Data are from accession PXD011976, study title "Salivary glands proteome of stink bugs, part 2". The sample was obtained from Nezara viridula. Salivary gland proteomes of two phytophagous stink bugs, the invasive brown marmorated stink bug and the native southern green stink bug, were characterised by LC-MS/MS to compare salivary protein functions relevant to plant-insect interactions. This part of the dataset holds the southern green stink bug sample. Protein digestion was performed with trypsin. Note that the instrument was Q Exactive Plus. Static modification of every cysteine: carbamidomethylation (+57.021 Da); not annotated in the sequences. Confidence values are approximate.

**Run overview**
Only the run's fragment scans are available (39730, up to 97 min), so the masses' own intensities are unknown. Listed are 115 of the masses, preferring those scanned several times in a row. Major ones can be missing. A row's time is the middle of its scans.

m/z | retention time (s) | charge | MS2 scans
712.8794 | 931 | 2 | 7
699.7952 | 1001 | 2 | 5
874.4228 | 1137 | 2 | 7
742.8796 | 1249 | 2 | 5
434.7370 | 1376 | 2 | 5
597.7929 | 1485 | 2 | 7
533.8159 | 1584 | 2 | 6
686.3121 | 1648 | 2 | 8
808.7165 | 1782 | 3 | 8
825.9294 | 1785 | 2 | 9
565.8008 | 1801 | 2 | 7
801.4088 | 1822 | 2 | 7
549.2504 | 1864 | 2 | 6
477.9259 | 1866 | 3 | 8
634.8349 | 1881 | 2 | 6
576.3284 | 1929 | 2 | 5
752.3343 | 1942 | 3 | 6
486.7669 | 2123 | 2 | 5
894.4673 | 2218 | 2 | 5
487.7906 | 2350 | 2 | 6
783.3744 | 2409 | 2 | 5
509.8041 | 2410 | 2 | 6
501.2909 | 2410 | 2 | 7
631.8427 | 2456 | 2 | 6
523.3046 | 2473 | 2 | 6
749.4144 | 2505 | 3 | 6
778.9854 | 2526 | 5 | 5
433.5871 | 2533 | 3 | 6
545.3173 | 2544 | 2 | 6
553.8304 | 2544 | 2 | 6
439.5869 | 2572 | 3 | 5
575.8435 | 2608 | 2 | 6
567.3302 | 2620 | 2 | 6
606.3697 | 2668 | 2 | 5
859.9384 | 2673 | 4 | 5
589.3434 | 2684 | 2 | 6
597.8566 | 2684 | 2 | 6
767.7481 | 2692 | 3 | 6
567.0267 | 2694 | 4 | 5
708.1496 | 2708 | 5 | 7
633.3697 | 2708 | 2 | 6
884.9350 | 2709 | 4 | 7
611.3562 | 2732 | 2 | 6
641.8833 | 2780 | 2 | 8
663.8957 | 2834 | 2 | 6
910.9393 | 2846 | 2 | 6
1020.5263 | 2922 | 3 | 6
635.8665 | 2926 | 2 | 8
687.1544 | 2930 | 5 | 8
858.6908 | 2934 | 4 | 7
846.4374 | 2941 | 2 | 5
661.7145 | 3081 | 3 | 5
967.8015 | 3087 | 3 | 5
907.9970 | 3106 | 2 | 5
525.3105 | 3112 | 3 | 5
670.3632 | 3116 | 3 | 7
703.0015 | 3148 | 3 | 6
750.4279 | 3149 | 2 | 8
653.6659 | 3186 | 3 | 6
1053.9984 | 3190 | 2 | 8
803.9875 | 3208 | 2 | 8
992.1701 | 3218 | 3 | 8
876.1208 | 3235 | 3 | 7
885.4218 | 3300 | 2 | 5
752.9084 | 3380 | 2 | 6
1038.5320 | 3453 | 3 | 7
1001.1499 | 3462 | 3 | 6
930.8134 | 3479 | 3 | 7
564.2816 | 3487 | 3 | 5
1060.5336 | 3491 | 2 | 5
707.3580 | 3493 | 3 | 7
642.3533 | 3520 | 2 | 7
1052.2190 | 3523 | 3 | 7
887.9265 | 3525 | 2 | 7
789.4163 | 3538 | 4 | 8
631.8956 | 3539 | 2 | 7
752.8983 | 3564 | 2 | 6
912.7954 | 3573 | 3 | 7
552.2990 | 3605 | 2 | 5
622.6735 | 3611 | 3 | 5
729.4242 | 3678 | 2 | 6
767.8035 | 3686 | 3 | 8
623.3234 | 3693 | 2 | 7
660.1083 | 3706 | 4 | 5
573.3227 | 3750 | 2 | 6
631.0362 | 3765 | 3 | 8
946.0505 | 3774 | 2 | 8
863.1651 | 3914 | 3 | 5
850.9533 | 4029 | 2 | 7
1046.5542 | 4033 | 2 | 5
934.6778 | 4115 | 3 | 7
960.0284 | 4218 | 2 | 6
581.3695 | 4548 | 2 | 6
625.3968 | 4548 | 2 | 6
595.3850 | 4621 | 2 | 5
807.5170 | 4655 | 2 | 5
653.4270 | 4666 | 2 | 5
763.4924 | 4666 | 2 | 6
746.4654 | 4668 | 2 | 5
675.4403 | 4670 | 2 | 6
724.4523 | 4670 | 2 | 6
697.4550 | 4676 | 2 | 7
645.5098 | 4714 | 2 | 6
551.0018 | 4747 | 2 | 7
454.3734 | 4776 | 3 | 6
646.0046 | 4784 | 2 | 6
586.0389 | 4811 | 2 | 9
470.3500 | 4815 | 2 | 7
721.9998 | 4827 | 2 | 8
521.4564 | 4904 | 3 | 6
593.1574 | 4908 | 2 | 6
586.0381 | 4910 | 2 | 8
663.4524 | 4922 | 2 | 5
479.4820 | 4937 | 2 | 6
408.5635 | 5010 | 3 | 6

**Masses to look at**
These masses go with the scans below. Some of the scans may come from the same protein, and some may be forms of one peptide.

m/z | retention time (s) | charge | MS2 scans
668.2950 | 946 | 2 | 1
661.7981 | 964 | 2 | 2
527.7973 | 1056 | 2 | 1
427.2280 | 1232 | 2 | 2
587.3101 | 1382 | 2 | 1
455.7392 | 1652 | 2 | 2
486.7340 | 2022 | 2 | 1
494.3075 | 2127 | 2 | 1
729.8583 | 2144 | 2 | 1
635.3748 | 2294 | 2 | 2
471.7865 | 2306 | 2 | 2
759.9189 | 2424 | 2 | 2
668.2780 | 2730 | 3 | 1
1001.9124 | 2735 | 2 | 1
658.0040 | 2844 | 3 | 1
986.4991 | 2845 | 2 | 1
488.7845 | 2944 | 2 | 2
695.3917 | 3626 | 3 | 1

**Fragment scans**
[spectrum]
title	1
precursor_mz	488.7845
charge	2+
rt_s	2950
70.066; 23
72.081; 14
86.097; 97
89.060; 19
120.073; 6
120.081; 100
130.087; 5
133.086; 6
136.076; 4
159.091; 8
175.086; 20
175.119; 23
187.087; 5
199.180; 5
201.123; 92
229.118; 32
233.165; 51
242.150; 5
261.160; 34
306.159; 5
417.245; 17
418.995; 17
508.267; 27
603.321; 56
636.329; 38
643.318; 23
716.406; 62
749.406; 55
Fragment assignments: y1 +R (175.12), y3 +LE (417.25), y4 +W (603.32), y5 +I (716.41), b2 +FL (261.16), a2 (233.17), L/I immonium (86.10), F immonium (120.08), W immonium (159.09)
Top candidate: FLIWLER
Certainty: highly likely
Source protein: acylaminoacyl-peptidase (NEZAVI_LOCUS8065, A0A9P0MMM0)

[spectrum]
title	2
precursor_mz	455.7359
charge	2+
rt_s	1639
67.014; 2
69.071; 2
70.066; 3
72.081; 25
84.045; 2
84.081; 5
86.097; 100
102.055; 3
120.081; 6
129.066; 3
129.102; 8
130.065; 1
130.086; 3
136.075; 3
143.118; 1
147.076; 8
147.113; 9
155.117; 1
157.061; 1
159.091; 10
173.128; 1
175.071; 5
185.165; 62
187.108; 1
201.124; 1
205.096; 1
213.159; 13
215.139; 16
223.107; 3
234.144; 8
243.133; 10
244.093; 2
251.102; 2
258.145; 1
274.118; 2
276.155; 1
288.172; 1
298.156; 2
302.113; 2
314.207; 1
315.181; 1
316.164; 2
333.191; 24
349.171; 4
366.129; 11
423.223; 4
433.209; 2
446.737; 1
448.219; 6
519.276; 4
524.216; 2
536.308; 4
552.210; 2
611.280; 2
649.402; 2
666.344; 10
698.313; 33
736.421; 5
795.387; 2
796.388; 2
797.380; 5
Fragment assignments: y1 +K (147.11), y2 +W (333.19), y3 +D (448.22), y4 +Y (611.28), y5 +S (698.31), y6 +V (797.38), b2 +LV (213.16), y1-18 (129.10), y1-17 (130.09), y2-18 (315.18), y2-17 (316.16), a2 (185.17), internal-VS (187.11), internal-SY-28 (223.11), internal-SY (251.10), internal-DW-28 (274.12), internal-DW (302.11), internal-SYD (366.13), internal-SYDW (552.21), V immonium (72.08), K-17 immonium (84.08), L/I immonium (86.10), Y immonium (136.08), W immonium (159.09)
Top candidate: LVSYDWK
Certainty: almost certain
Source protein: acylaminoacyl-peptidase (NEZAVI_LOCUS8065, A0A9P0MMM0)

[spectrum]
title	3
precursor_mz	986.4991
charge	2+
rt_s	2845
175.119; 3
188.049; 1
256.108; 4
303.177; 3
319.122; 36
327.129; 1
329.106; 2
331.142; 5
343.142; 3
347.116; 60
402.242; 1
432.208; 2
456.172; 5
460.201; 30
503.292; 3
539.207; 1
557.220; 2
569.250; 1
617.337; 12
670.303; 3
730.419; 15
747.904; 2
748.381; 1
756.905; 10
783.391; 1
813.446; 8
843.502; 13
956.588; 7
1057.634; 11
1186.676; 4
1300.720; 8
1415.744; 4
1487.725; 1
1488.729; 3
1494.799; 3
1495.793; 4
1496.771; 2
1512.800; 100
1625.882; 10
Fragment assignments: y1 +R (175.12), y2 +Q (303.18), y3 +V (402.24), y4 +T (503.29), y5 +N (617.34), y6 +I (730.42), y7 +I (843.50), y8 +L (956.59), y9 +T (1057.63), y10 +E (1186.68), y11 +N (1300.72), y12 +D (1415.74), y13 +P (1512.80), y13^2 (756.91), y14 +L (1625.88), y14^2 (813.45), b2 +CW (347.12), b3 +L (460.20), y13-18 (1494.80), y13-18^2 (747.90), b2-18 (329.11), a2 (319.12), a3 (432.21), internal-PDN (327.13), internal-PDNE (456.17), internal-PDNET (557.22), internal-PDNETL (670.30), y13-18 iso1 (1495.79)
Top candidate: CWLPDNETLIINTVQR
Certainty: almost certain
Source protein: acylaminoacyl-peptidase (NEZAVI_LOCUS8065, A0A9P0MMM0)

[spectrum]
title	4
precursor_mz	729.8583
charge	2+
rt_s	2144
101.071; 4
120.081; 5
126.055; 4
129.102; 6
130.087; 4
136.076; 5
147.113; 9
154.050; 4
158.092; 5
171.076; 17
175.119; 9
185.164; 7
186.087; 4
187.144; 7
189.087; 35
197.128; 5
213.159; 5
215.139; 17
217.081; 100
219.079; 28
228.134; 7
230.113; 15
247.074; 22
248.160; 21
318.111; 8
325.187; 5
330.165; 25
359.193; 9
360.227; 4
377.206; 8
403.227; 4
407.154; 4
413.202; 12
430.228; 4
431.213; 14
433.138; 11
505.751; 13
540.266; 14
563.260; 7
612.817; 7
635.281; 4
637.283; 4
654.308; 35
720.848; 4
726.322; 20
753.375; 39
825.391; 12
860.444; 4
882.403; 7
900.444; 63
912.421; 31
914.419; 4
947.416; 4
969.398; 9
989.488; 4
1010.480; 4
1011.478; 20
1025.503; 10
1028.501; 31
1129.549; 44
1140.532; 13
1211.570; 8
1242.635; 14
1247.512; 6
Fragment assignments: y1 +K (147.11), y2 +T (248.16), y3 +E (377.21), y4 +Y (540.27), y5 +N (654.31), y6 +V (753.38), y7 +F (900.44), y8 +Q (1028.50), y9 +T (1129.55), y10 +L (1242.64), b2 +SE (217.08), b3 +L (330.17), b4 +T (431.21), y1-18 (129.10), y1-17 (130.09), y3-18 (359.19), y5-17 (637.28), y8-17 (1011.48), y8-18^2 (505.75), y10-18^2 (612.82), b4-18 (413.20), a2 (189.09), precursor-18^2 (720.85), internal-LT-28 (187.14), internal-LT-18 (197.13), internal-LT (215.14), internal-TQ (230.11), internal-NYE (407.15), Q immonium (101.07), F immonium (120.08), Y immonium (136.08)
Top candidate: SELTQFVNYETK
Certainty: almost certain
Source protein: acylaminoacyl-peptidase (NEZAVI_LOCUS8065, A0A9P0MMM0)

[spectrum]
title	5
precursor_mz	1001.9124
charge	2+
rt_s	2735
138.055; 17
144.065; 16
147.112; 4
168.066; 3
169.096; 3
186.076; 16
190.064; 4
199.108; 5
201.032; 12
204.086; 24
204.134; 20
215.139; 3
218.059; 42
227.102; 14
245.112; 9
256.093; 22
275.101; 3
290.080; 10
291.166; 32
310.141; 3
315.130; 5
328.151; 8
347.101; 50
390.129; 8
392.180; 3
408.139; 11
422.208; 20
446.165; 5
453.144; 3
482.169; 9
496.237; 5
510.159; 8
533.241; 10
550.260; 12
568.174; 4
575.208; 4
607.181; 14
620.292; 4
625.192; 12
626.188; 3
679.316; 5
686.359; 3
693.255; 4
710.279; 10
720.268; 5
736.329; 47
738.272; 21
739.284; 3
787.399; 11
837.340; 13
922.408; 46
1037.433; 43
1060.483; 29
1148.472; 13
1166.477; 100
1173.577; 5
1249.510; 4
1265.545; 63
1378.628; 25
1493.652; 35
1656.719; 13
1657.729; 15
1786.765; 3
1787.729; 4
Fragment assignments: y1 +K (147.11), y2 +G (204.13), y3 +S (291.17), y4 +M (422.21), y5 +Q (550.26), y7 +GE (736.33), y8 +W (922.41), y9 +D (1037.43), y10 +E (1166.48), y11 +V (1265.55), y12 +L (1378.63), y13 +D (1493.65), y14 +Y (1656.72), b2 +GC (218.06), b3 +E (347.10), b4 +Y (510.16), b5 +D (625.19), b6 +L (738.27), b7 +V (837.34), y5-17 (533.24), y10-18 (1148.47), b5-18 (607.18), b6-18 (720.27), a2 (190.06), a4 (482.17), a6 (710.28), internal-CE (290.08), internal-GEQ (315.13), internal-EYD-18 (390.13), internal-YDL (392.18), internal-EYD (408.14), internal-CEY (453.14), internal-CEYD (568.17), y14 iso1 (1657.73)
Top candidate: GCEYDLVEDWGEQMSGK
Certainty: almost certain
Source protein: acylaminoacyl-peptidase (NEZAVI_LOCUS8065, A0A9P0MMM0)

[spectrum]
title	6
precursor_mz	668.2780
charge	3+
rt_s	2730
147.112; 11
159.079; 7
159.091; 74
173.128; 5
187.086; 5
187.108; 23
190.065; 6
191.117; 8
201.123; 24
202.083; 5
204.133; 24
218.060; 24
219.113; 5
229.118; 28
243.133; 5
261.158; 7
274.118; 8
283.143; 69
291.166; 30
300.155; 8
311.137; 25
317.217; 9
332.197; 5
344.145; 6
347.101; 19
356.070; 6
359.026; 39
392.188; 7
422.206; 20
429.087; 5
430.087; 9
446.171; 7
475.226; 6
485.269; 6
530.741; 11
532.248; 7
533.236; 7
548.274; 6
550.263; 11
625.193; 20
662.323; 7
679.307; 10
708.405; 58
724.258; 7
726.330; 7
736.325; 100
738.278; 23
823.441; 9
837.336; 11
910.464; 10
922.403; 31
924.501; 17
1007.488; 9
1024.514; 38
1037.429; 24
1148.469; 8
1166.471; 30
The same neutral mass as scan 5, in a different charge state and at about the same time. Shared peaks include scan 5's y2, y3, y4, y5, y7, y8, y9 and y10.
Fragment assignments: y1 +K (147.11), y2 +G (204.13), y3 +S (291.17), y4 +M (422.21), y5 +Q (550.26), y6 +E (679.31), y7 +G (736.33), y8 +W (922.40), y9 +D (1037.43), y10 +E (1166.47), b2 +GC (218.06), b3 +E (347.10), b5 +YD (625.19), b6 +L (738.28), b7 +V (837.34), y2-17 (187.11), y5-18 (532.25), y5-17 (533.24), y10-18 (1148.47), a2 (190.07), internal-DL-28 (201.12), internal-DL (229.12), internal-VED (344.15), internal-GEQM (446.17), W immonium (159.09)
Top candidate: GCEYDLVEDWGEQMSGK
Certainty: almost certain
Source protein: acylaminoacyl-peptidase (NEZAVI_LOCUS8065, A0A9P0MMM0)

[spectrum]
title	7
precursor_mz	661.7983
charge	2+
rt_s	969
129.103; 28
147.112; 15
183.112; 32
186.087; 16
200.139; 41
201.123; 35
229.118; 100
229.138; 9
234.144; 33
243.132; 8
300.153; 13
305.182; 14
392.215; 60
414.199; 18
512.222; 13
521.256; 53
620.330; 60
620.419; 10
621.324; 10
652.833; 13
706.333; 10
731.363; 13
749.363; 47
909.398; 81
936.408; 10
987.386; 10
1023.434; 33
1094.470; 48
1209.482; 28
Fragment assignments: y1 +K (147.11), y2 +S (234.14), y3 +A (305.18), y4 +S (392.22), y5 +E (521.26), y6 +V (620.33), y7 +E (749.36), y8 +C (909.40), y9 +N (1023.43), y9^2 (512.22), y10 +A (1094.47), y11 +D (1209.48), b2 +LD (229.12), b3 +A (300.15), b4 +N (414.20), y1-18 (129.10), y7-18 (731.36), a2 (201.12), internal-AN (186.09)
Top candidate: LDANCEVESASK
Certainty: almost certain
Source protein: acylaminoacyl-peptidase (NEZAVI_LOCUS8065, A0A9P0MMM0)

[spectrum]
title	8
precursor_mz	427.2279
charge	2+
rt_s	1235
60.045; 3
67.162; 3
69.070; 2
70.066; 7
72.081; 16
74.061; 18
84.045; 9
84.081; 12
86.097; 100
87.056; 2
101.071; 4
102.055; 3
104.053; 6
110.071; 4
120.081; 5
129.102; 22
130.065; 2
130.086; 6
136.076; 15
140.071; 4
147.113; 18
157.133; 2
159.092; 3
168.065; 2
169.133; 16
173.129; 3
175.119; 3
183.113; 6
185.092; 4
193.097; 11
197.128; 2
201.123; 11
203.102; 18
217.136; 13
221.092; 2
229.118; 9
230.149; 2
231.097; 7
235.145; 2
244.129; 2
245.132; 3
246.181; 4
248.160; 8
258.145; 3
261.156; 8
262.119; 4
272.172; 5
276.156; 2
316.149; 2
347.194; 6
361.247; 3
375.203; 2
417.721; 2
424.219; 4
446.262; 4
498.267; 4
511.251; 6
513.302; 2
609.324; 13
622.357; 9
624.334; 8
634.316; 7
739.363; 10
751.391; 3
Fragment assignments: y1 +K (147.11), y2 +E (276.16), y3 +A (347.19), y4 +V (446.26), y5 +Y (609.32), b2 +LM (245.13), y1-18 (129.10), y1-17 (130.09), y2-18 (258.15), a2 (217.14), V immonium (72.08), E-18 immonium (84.05), K-17 immonium (84.08), L/I immonium (86.10), E immonium (102.06), M immonium (104.05), Y immonium (136.08)
Top candidate: LMYVAEK
Certainty: highly likely
Source protein: acylaminoacyl-peptidase (NEZAVI_LOCUS8065, A0A9P0MMM0)

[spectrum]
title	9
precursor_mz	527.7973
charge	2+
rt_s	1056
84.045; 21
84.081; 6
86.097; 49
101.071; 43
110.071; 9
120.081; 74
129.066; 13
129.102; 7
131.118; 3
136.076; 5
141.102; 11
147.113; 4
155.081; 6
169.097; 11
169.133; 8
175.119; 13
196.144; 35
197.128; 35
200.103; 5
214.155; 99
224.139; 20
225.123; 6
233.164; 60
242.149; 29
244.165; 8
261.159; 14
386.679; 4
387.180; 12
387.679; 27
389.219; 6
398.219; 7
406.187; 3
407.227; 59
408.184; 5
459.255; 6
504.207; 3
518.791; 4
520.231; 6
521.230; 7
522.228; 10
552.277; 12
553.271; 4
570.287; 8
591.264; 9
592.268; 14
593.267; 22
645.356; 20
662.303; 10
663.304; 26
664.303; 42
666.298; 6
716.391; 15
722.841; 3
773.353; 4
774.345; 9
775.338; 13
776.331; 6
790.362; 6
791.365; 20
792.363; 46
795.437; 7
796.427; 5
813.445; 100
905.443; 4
Fragment assignments: y1 +K (147.11), y2 +P (244.17), y4 +NT (459.26), y6 +SV (645.36), y7 +A (716.39), y8 +P (813.45), y8^2 (407.23), b2 +QI (242.15), y1-18 (129.10), y8-18 (795.44), y8-18^2 (398.22), b2-18 (224.14), b2-17 (225.12), a1 (101.07), a2 (214.16), precursor-18^2 (518.79), internal-PA-28 (141.10), internal-PA (169.10), internal-PASVNT (570.29), Q-17 immonium (84.05), K-17 immonium (84.08), L/I immonium (86.10)
Top candidate: QIPASVNTPK
Certainty: almost certain
Source protein: acylaminoacyl-peptidase (NEZAVI_LOCUS8065, A0A9P0MMM0)

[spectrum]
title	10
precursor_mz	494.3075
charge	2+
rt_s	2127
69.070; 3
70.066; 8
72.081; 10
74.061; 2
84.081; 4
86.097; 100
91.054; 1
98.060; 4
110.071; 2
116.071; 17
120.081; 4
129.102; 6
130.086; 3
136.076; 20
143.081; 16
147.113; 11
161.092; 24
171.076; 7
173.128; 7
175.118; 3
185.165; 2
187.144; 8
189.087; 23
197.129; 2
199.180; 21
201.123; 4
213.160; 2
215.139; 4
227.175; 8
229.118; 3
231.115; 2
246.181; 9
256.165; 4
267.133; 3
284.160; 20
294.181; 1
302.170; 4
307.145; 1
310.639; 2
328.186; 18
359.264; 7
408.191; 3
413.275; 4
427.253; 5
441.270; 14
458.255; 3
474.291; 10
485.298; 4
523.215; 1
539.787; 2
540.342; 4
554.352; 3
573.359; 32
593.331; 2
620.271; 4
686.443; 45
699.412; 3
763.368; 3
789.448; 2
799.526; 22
Fragment assignments: y1 +K (147.11), y2 +V (246.18), y3 +I (359.26), y4 +D (474.29), y5 +V (573.36), y6 +I (686.44), y7 +I (799.53), b2 +ST (189.09), b3 +I (302.17), y1-18 (129.10), y1-17 (130.09), b2-18 (171.08), b3-18 (284.16), a2 (161.09), precursor-18^2 (485.30), internal-IV-28 (185.17), internal-TI-28 (187.14), internal-TI-18 (197.13), internal-II-28 (199.18), internal-DI-28 (201.12), internal-IV (213.16), internal-TI (215.14), internal-II (227.18), internal-DI (229.12), internal-IVD (328.19), internal-VDIV (427.25), internal-IIVD (441.27), V immonium (72.08), T immonium (74.06), K-17 immonium (84.08), L/I immonium (86.10)
Top candidate: STIIVDIVK
Certainty: almost certain
Source protein: acylaminoacyl-peptidase (NEZAVI_LOCUS8065, A0A9P0MMM0)

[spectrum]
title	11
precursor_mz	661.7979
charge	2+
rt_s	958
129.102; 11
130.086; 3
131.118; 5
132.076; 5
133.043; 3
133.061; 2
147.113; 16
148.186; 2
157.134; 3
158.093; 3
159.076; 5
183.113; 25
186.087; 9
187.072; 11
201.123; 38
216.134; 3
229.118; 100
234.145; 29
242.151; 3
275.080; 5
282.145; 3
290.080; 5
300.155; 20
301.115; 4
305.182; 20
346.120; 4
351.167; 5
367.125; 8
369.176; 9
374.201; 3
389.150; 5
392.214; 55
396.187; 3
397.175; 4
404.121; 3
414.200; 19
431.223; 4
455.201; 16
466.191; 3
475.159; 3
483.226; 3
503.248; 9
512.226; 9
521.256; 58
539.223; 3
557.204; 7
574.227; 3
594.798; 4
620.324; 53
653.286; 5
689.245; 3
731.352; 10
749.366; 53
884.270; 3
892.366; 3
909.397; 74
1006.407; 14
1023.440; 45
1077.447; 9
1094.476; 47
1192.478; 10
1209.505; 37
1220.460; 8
Same precursor as scan 7 and at about the same time. The peaks in common include that scan's y5, y6, y7, y8, y9, y9^2, y10 and y11.
Fragment assignments: y1 +K (147.11), y2 +S (234.15), y3 +A (305.18), y4 +S (392.21), y5 +E (521.26), y6 +V (620.32), y7 +E (749.37), y8 +C (909.40), y8^2 (455.20), y9 +N (1023.44), y9^2 (512.23), y10 +A (1094.48), y11 +D (1209.51), b2 +LD (229.12), b3 +A (300.16), b4 +N (414.20), b5 +C (574.23), y1-18 (129.10), y1-17 (130.09), y2-18 (216.13), y4-18 (374.20), y5-18 (503.25), y7-18 (731.35), y8-17 (892.37), y9-17 (1006.41), y10-17 (1077.45), y11-17 (1192.48), b3-18 (282.15), b4-18 (396.19), b4-17 (397.18), b5-17 (557.20), a2 (201.12), precursor-17^2 (653.29), internal-AN-28 (158.09), internal-SA (159.08), internal-AN (186.09), internal-DA (187.07), internal-NC (275.08), internal-CE (290.08), internal-DAN (301.12), internal-ANC (346.12), internal-CEV (389.15), internal-NCE (404.12), internal-ANCE (475.16), C(cam) immonium (133.04)
Top candidate: LDANCEVESASK
Certainty: almost certain
Source protein: acylaminoacyl-peptidase (NEZAVI_LOCUS8065, A0A9P0MMM0)

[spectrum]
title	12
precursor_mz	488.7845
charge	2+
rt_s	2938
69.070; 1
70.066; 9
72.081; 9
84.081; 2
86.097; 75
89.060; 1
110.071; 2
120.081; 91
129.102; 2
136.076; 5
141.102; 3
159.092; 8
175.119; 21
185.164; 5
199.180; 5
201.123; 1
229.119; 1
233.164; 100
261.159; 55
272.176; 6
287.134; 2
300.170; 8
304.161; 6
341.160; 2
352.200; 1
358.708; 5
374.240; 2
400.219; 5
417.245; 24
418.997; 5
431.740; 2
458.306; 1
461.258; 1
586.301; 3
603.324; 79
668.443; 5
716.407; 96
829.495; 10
The same precursor as scan 1 and at about the same time. Shared peaks include that scan's b2, y1, y3, y4 and y5.
Fragment assignments: y1 +R (175.12), y2 +E (304.16), y3 +L (417.25), y4 +W (603.32), y5 +I (716.41), y5^2 (358.71), y6 +L (829.50), b2 +FL (261.16), b3 +I (374.24), y2-17 (287.13), y3-17 (400.22), y4-17 (586.30), a2 (233.16), internal-IW-28 (272.18), internal-IW (300.17), L/I immonium (86.10), F immonium (120.08), W immonium (159.09)
Top candidate: FLIWLER
Certainty: almost certain
Source protein: acylaminoacyl-peptidase (NEZAVI_LOCUS8065, A0A9P0MMM0)

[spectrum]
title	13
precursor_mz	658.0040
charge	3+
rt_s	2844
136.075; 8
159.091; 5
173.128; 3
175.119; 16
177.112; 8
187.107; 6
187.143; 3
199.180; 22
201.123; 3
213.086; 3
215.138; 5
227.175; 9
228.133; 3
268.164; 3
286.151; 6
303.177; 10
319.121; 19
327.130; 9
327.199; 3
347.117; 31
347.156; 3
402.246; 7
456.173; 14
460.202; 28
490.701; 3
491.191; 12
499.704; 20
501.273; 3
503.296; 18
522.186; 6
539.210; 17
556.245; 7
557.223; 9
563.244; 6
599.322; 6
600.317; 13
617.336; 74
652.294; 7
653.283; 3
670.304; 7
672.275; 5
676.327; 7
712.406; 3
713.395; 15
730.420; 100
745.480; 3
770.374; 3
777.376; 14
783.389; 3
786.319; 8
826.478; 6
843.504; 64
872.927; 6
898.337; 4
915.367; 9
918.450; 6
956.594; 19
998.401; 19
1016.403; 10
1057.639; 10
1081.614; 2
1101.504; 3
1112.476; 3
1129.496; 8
The same neutral mass as scan 3, in a different charge state and at about the same time. Shared peaks include scan 3's y2, y3, y4, y5, y6, y7, y8 and y9.
Fragment assignments: y1 +R (175.12), y2 +Q (303.18), y3 +V (402.25), y4 +T (503.30), y5 +N (617.34), y6 +I (730.42), y7 +I (843.50), y8 +L (956.59), y9 +T (1057.64), b2 +CW (347.12), b3 +L (460.20), b5 +PD (672.28), b6 +N (786.32), b7 +E (915.37), b8 +T (1016.40), b9 +L (1129.50), y2-17 (286.15), y5-18 (599.32), y6-18 (712.41), y6-17 (713.40), y7-17 (826.48), b7-17 (898.34), b8-18 (998.40), b9-17 (1112.48), a2 (319.12), a9 (1101.50), internal-TV-28 (173.13), internal-TL-28 (187.14), internal-LI-28 (199.18), internal-TV (201.12), internal-PD (213.09), internal-TL (215.14), internal-LI (227.18), internal-IN (228.13), internal-PDN (327.13), internal-PDNE (456.17), internal-PDNET (557.22), internal-PDNETL (670.30), W immonium (159.09)
Top candidate: CWLPDNETLIINTVQR
Certainty: almost certain
Source protein: acylaminoacyl-peptidase (NEZAVI_LOCUS8065, A0A9P0MMM0)

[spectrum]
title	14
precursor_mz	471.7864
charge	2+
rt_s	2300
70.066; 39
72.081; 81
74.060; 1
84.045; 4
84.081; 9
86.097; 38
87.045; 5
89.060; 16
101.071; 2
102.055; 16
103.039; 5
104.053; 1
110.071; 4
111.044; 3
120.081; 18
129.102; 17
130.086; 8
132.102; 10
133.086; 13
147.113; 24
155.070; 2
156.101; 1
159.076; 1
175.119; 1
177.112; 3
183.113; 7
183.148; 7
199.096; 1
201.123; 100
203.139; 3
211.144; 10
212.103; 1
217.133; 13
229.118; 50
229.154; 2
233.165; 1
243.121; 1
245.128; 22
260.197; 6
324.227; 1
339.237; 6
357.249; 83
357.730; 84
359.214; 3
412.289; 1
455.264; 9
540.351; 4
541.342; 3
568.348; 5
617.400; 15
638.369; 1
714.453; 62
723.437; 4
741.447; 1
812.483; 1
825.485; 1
Fragment assignments: y1 +K (147.11), y2 +L (260.20), y3 +P (357.25), y5 +FL (617.40), y6 +P (714.45), y6^2 (357.73), b2 +VE (229.12), y1-18 (129.10), y1-17 (130.09), y3-18 (339.24), y7-18 (825.49), a2 (201.12), internal-LP-28 (183.15), internal-LP (211.14), internal-PF-28 (217.13), internal-PF (245.13), internal-LPL (324.23), internal-PFLP (455.26), internal-PFLPL (568.35), P immonium (70.07), V immonium (72.08), E-18 immonium (84.05), K-17 immonium (84.08), L/I immonium (86.10), E immonium (102.06), F immonium (120.08)
Top candidate: VEPFLPLK
Certainty: almost certain
Source protein: acylaminoacyl-peptidase (NEZAVI_LOCUS8065, A0A9P0MMM0)

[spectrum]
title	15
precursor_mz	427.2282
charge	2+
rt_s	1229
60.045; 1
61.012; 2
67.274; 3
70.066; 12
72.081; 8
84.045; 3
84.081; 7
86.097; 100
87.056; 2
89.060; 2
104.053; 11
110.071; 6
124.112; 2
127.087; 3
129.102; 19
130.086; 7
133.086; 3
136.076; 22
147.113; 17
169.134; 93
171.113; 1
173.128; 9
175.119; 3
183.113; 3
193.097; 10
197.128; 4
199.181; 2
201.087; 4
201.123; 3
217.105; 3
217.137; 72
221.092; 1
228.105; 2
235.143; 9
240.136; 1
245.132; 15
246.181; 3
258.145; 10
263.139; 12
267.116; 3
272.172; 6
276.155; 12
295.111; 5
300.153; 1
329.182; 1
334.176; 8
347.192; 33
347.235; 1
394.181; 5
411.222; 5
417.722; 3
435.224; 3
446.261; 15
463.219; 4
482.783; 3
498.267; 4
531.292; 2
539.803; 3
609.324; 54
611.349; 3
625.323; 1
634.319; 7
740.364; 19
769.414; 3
Same precursor as scan 8 and at about the same time. Shared peaks include scan 8's b2, y1, y2, y3, y4 and y5.
Fragment assignments: y1 +K (147.11), y2 +E (276.16), y3 +A (347.19), y4 +V (446.26), y5 +Y (609.32), y6 +M (740.36), b2 +LM (245.13), y1-18 (129.10), y1-17 (130.09), y2-18 (258.15), y3-18 (329.18), a2 (217.14), internal-VA (171.11), internal-AE (201.09), internal-YV-28 (235.14), internal-YV (263.14), internal-MY-28 (267.12), internal-MY (295.11), internal-VAE (300.15), internal-YVA (334.18), internal-MYV (394.18), internal-YVAE (463.22), V immonium (72.08), E-18 immonium (84.05), K-17 immonium (84.08), L/I immonium (86.10), M immonium (104.05), Y immonium (136.08)
Top candidate: LMYVAEK
Certainty: almost certain
Source protein: acylaminoacyl-peptidase (NEZAVI_LOCUS8065, A0A9P0MMM0)

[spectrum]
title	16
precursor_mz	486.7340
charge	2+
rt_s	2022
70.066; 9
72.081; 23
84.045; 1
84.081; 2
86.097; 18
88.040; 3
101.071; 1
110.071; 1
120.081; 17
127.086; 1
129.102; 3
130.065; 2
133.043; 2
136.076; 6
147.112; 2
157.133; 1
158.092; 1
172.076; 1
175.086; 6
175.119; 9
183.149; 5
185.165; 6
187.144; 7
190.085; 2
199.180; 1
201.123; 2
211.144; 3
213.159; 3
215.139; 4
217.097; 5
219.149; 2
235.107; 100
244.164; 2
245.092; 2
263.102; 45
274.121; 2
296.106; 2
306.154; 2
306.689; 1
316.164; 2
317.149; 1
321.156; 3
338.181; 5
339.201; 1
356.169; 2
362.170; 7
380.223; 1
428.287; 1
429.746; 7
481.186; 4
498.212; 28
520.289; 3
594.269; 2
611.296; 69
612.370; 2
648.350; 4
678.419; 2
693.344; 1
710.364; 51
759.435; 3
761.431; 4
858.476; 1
Fragment assignments: y1 +R (175.12), y2 +Y (338.18), y3 +C (498.21), y4 +L (611.30), y4^2 (306.15), y5 +V (710.36), b2 +DF (263.10), b3 +V (362.17), y1-17 (158.09), y2-17 (321.16), y3-17 (481.19), y4-17 (594.27), y5-17 (693.34), b2-18 (245.09), a1 (88.04), a2 (235.11), internal-VL-28 (185.17), internal-VL (213.16), internal-LC (274.12), V immonium (72.08), L/I immonium (86.10), F immonium (120.08), C(cam) immonium (133.04), Y immonium (136.08)
Top candidate: DFVLCYR
Certainty: almost certain
Source protein: acylaminoacyl-peptidase (NEZAVI_LOCUS8065, A0A9P0MMM0)

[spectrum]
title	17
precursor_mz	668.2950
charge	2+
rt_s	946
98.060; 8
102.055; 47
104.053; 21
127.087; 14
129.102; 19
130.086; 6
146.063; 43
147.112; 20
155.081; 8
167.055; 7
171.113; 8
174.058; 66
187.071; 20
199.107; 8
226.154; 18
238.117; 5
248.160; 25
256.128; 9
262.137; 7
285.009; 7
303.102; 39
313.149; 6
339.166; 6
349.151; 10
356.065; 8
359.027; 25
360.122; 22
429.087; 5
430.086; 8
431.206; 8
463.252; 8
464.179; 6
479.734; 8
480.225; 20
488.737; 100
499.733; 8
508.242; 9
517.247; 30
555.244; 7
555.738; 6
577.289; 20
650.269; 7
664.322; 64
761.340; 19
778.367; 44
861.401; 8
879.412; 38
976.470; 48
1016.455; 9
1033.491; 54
Fragment assignments: y1 +K (147.11), y2 +T (248.16), y4 +NT (463.25), y5 +N (577.29), y6 +S (664.32), y7 +N (778.37), y8 +T (879.41), y9 +P (976.47), y9^2 (488.74), y10 +G (1033.49), y10^2 (517.25), b1 +[+42.0106]-M (174.06), b2 +E (303.10), b3 +G (360.12), y1-18 (129.10), y1-17 (130.09), y7-17 (761.34), y8-18 (861.40), y8-18^2 (431.21), y9-18^2 (479.73), y9-17^2 (480.23), y10-17 (1016.46), y10-18^2 (508.24), a1 (146.06), internal-GP-28 (127.09), internal-GP (155.08), internal-PT-28 (171.11), internal-EG (187.07), internal-PT (199.11), internal-GPT-18 (238.12), internal-GPT (256.13), internal-PTN (313.15), E immonium (102.06), M immonium (104.05)
Top candidate: [+42.0106]-MEGPTNSNNTTK
Certainty: almost certain
Source protein: acylaminoacyl-peptidase (NEZAVI_LOCUS8065, A0A9P0MMM0)

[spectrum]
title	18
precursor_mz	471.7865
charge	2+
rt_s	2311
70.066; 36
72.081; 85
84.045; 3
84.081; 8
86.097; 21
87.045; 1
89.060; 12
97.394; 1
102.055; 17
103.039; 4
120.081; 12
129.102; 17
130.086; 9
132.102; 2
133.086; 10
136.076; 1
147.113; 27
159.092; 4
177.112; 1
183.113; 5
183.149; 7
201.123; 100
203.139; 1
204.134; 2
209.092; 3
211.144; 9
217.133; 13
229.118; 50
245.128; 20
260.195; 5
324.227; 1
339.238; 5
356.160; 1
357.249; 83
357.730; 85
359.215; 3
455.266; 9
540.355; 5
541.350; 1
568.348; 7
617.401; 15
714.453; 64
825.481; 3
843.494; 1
The same precursor as scan 14 and at about the same time. Recurring here: scan 14's b2, y1, y2, y3, y5, y6 and y6^2.
Fragment assignments: y1 +K (147.11), y2 +L (260.20), y3 +P (357.25), y5 +FL (617.40), y6 +P (714.45), y6^2 (357.73), y7 +E (843.49), b2 +VE (229.12), y1-18 (129.10), y1-17 (130.09), y3-18 (339.24), y7-18 (825.48), a2 (201.12), internal-LP-28 (183.15), internal-LP (211.14), internal-PF-28 (217.13), internal-PF (245.13), internal-LPL (324.23), internal-PFLP (455.27), internal-PFLPL (568.35), P immonium (70.07), V immonium (72.08), E-18 immonium (84.05), K-17 immonium (84.08), L/I immonium (86.10), E immonium (102.06), F immonium (120.08)
Top candidate: VEPFLPLK
Certainty: almost certain
Source protein: acylaminoacyl-peptidase (NEZAVI_LOCUS8065, A0A9P0MMM0)

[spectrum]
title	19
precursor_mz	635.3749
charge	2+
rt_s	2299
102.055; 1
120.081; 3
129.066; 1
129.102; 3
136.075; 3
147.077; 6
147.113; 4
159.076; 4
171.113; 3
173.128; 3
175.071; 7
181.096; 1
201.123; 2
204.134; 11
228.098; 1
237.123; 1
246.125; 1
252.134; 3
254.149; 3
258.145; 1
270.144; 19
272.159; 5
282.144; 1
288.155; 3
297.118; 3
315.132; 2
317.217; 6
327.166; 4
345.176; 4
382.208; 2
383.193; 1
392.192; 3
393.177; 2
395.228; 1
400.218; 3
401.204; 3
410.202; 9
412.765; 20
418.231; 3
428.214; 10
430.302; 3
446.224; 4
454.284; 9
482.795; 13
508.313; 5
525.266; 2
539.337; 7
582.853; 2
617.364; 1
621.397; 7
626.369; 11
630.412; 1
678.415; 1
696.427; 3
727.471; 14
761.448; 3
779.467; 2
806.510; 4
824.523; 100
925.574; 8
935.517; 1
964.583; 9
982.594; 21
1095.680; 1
Fragment assignments: y1 +K (147.11), y2 +G (204.13), y3 +L (317.22), y4 +L (430.30), y6 +SL (630.41), y7 +P (727.47), y8 +P (824.52), y8^2 (412.77), y9 +T (925.57), y10 +G (982.59), y11 +L (1095.68), b2 +SS (175.07), b3 +L (288.16), b4 +G (345.18), b5 +T (446.22), y1-18 (129.10), y8-18 (806.51), y9-18^2 (454.28), y10-18 (964.58), y10-18^2 (482.80), y11-18^2 (539.34), y12-18^2 (582.85), b3-18 (270.14), b4-18 (327.17), b5-18 (428.21), b6-18 (525.27), b10-18 (935.52), a2 (147.08), a5 (418.23), precursor-18^2 (626.37), internal-GT (159.08), internal-LG (171.11), internal-SL-28 (173.13), internal-SL (201.12), internal-LGT-18 (254.15), internal-SLG (258.15), internal-LGT (272.16), internal-PPS (282.14), internal-TPPS (383.19), internal-PPSL (395.23), internal-PPSLL (508.31), internal-PPSLLL (621.40)
Top candidate: SSLGTPPSLLLGK
Certainty: almost certain
Source protein: acylaminoacyl-peptidase (NEZAVI_LOCUS8065, A0A9P0MMM0)

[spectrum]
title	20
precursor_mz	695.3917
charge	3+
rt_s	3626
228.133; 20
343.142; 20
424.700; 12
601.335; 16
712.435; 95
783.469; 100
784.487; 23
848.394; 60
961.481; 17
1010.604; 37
Fragment assignments: y7 (712.44), y8 +A (783.47), y10 +NI (1010.60), b8 (848.39), b9 +I (961.48), b3-18 (343.14), internal-LN (228.13), internal-PVSGFI (601.34)
Top candidate: CSLPVSGFILNIAGPNLAIK
Certainty: highly likely
Source protein: acylaminoacyl-peptidase (NEZAVI_LOCUS8065, A0A9P0MMM0)

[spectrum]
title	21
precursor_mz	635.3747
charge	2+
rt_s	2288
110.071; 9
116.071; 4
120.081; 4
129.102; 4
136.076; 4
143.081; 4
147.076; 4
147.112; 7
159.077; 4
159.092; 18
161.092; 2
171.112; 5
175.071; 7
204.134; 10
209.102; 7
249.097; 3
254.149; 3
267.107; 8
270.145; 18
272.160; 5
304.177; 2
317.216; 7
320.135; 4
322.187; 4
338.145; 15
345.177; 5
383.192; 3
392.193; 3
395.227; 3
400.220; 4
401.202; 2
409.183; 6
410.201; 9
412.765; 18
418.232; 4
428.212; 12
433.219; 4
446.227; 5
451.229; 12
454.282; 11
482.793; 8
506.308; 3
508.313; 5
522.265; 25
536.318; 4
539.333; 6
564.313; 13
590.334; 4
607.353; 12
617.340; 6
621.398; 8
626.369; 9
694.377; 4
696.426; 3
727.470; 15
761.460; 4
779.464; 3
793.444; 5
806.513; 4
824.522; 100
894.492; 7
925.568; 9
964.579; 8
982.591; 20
The same precursor as scan 19 and at about the same time. The peaks in common include scan 19's y1, y2, y3, y7, y8, y8^2, y9 and y10.
Fragment assignments: y1 +K (147.11), y2 +G (204.13), y3 +L (317.22), y7 (727.47), y8 +P (824.52), y8^2 (412.77), y9 +T (925.57), y10 +G (982.59), b2 +SS (175.07), b4 +LG (345.18), b5 +T (446.23), y1-18 (129.10), y8-18 (806.51), y9-18^2 (454.28), y10-18 (964.58), y10-18^2 (482.79), y11-18^2 (539.33), b3-18 (270.15), b5-18 (428.21), a2 (147.08), a5 (418.23), precursor-18^2 (626.37), internal-GT (159.08), internal-LG (171.11), internal-LGT-18 (254.15), internal-LGT (272.16), internal-TPPS (383.19), internal-PPSL (395.23), internal-PPSLL (508.31), internal-PPSLLL (621.40)
Top candidate: SSLGTPPSLLLGK
Certainty: almost certain
Source protein: acylaminoacyl-peptidase (NEZAVI_LOCUS8065, A0A9P0MMM0)

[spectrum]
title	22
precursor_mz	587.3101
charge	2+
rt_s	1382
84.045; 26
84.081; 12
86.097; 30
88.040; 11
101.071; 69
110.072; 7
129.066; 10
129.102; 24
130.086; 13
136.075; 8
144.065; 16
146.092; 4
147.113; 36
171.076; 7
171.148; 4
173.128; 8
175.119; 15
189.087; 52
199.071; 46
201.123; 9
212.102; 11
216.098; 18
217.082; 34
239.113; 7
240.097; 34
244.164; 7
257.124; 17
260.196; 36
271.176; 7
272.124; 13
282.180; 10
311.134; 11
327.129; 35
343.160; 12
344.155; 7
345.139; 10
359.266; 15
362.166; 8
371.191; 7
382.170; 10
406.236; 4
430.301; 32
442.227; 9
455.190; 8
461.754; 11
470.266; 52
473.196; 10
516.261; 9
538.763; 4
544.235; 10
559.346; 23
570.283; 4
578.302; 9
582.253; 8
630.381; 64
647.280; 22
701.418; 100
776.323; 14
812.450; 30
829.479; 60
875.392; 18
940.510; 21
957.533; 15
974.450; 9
Fragment assignments: y1 +K (147.11), y2 +L (260.20), y3 +V (359.27), y4 +A (430.30), y5 +E (559.35), y6 +A (630.38), y7 +A (701.42), y8 +Q (829.48), y9 +Q (957.53), b2 +DT (217.08), b3 +Q (345.14), b4 +Q (473.20), b5 +A (544.24), y1-18 (129.10), y1-17 (130.09), y8-17 (812.45), y8-18^2 (406.24), y9-17 (940.51), y9-18^2 (470.27), b2-18 (199.07), b3-18 (327.13), b4-18 (455.19), a1 (88.04), a2 (189.09), precursor-18^2 (578.30), internal-QQ (257.12), internal-AAE (272.12), internal-AAEA (343.16), internal-AEAV (371.19), E-18 immonium (84.05), K-17 immonium (84.08), L/I immonium (86.10), Q immonium (101.07)
Top candidate: DTQQAAEAVLK
Certainty: almost certain
Source protein: acylaminoacyl-peptidase (NEZAVI_LOCUS8065, A0A9P0MMM0)

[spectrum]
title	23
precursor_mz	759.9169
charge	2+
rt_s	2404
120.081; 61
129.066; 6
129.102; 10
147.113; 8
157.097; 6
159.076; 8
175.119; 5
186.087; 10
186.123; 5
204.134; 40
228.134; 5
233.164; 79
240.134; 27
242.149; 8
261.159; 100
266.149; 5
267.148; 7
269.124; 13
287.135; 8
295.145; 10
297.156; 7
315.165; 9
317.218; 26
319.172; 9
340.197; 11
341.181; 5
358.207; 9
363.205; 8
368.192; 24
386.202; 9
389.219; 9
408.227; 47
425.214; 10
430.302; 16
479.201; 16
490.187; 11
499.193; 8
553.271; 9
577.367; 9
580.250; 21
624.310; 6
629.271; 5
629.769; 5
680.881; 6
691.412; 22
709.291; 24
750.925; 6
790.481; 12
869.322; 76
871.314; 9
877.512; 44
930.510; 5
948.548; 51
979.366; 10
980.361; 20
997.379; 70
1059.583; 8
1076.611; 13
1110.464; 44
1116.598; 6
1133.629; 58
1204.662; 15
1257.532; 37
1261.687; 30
Fragment assignments: y1 +K (147.11), y2 +G (204.13), y3 +L (317.22), y4 +L (430.30), y5 +F (577.37), y6 +N (691.41), y7 +V (790.48), y8 +S (877.51), y9 +A (948.55), y10 +Q (1076.61), y11 +G (1133.63), y12 +A (1204.66), y13 +G (1261.69), y14^2 +V (680.88), b2 +GT (159.08), b4 +VG (315.17), b5 +A (386.20), y1-18 (129.10), y2-18 (186.12), y10-17 (1059.58), y11-17 (1116.60), b3-18 (240.13), b4-18 (297.16), b5-18 (368.19), b6-18 (425.21), b7-18 (553.27), b8-18 (624.31), a5 (358.21), internal-GA (129.07), internal-VG (157.10), internal-GQ (186.09), internal-VGA (228.13), internal-QAS-18 (269.12), internal-QAS (287.14), F immonium (120.08)
Top candidate: GTVGAGQASVNFLLGK
Certainty: almost certain
Source protein: acylaminoacyl-peptidase (NEZAVI_LOCUS8065, A0A9P0MMM0)
Likely co-fragmented peptide: LFFLQCETCGSR, charge 2, m/z 759.35; its peaks: y1 (175.12), b2 (261.16), y3 (319.17), b3 (408.23), y4 (479.20), y5 (580.25), y6 (709.29), y7 (869.32), y8 (997.38), y9 (1110.46), y10 (1257.53)

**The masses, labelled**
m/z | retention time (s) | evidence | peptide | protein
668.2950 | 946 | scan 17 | [+42.0106]-MEGPTNSNNTTK | acylaminoacyl-peptidase (A0A9P0MMM0)
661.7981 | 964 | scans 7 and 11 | LDANCEVESASK | acylaminoacyl-peptidase (A0A9P0MMM0)
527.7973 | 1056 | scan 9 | QIPASVNTPK | acylaminoacyl-peptidase (A0A9P0MMM0)
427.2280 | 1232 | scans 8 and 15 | LMYVAEK | acylaminoacyl-peptidase (A0A9P0MMM0)
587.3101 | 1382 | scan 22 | DTQQAAEAVLK | acylaminoacyl-peptidase (A0A9P0MMM0)
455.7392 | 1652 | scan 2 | LVSYDWK | acylaminoacyl-peptidase (A0A9P0MMM0)
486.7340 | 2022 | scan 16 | DFVLCYR | acylaminoacyl-peptidase (A0A9P0MMM0)
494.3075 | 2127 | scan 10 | STIIVDIVK | acylaminoacyl-peptidase (A0A9P0MMM0)
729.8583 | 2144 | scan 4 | SELTQFVNYETK | acylaminoacyl-peptidase (A0A9P0MMM0)
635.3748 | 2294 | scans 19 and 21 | SSLGTPPSLLLGK | acylaminoacyl-peptidase (A0A9P0MMM0)
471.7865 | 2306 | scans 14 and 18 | VEPFLPLK | acylaminoacyl-peptidase (A0A9P0MMM0)
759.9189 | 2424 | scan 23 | GTVGAGQASVNFLLGK | acylaminoacyl-peptidase (A0A9P0MMM0)
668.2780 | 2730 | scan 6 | GCEYDLVEDWGEQMSGK | acylaminoacyl-peptidase (A0A9P0MMM0)
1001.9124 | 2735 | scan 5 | GCEYDLVEDWGEQMSGK | acylaminoacyl-peptidase (A0A9P0MMM0)
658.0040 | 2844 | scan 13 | CWLPDNETLIINTVQR | acylaminoacyl-peptidase (A0A9P0MMM0)
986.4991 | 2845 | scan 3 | CWLPDNETLIINTVQR | acylaminoacyl-peptidase (A0A9P0MMM0)
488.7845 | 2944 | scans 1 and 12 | FLIWLER | acylaminoacyl-peptidase (A0A9P0MMM0)
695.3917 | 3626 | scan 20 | CSLPVSGFILNIAGPNLAIK | acylaminoacyl-peptidase (A0A9P0MMM0)

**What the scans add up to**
- Scans 1, 2, 3, 4, 5, 6, 7, 8, 9, 10, 11, 12, 13, 14, 15, 16, 17, 18, 19, 20, 21, 22 and 23: 16 peptides of acylaminoacyl-peptidase (NEZAVI_LOCUS8065, A0A9P0MMM0). These scans cover residues 1-12, 32-51, 67-78, 108-117, 162-168, 173-180, 192-208, 300-306, 318-324, 328-336, 359-374, 410-429, 457-468, 521-536 and 544-554 of its 717 residues.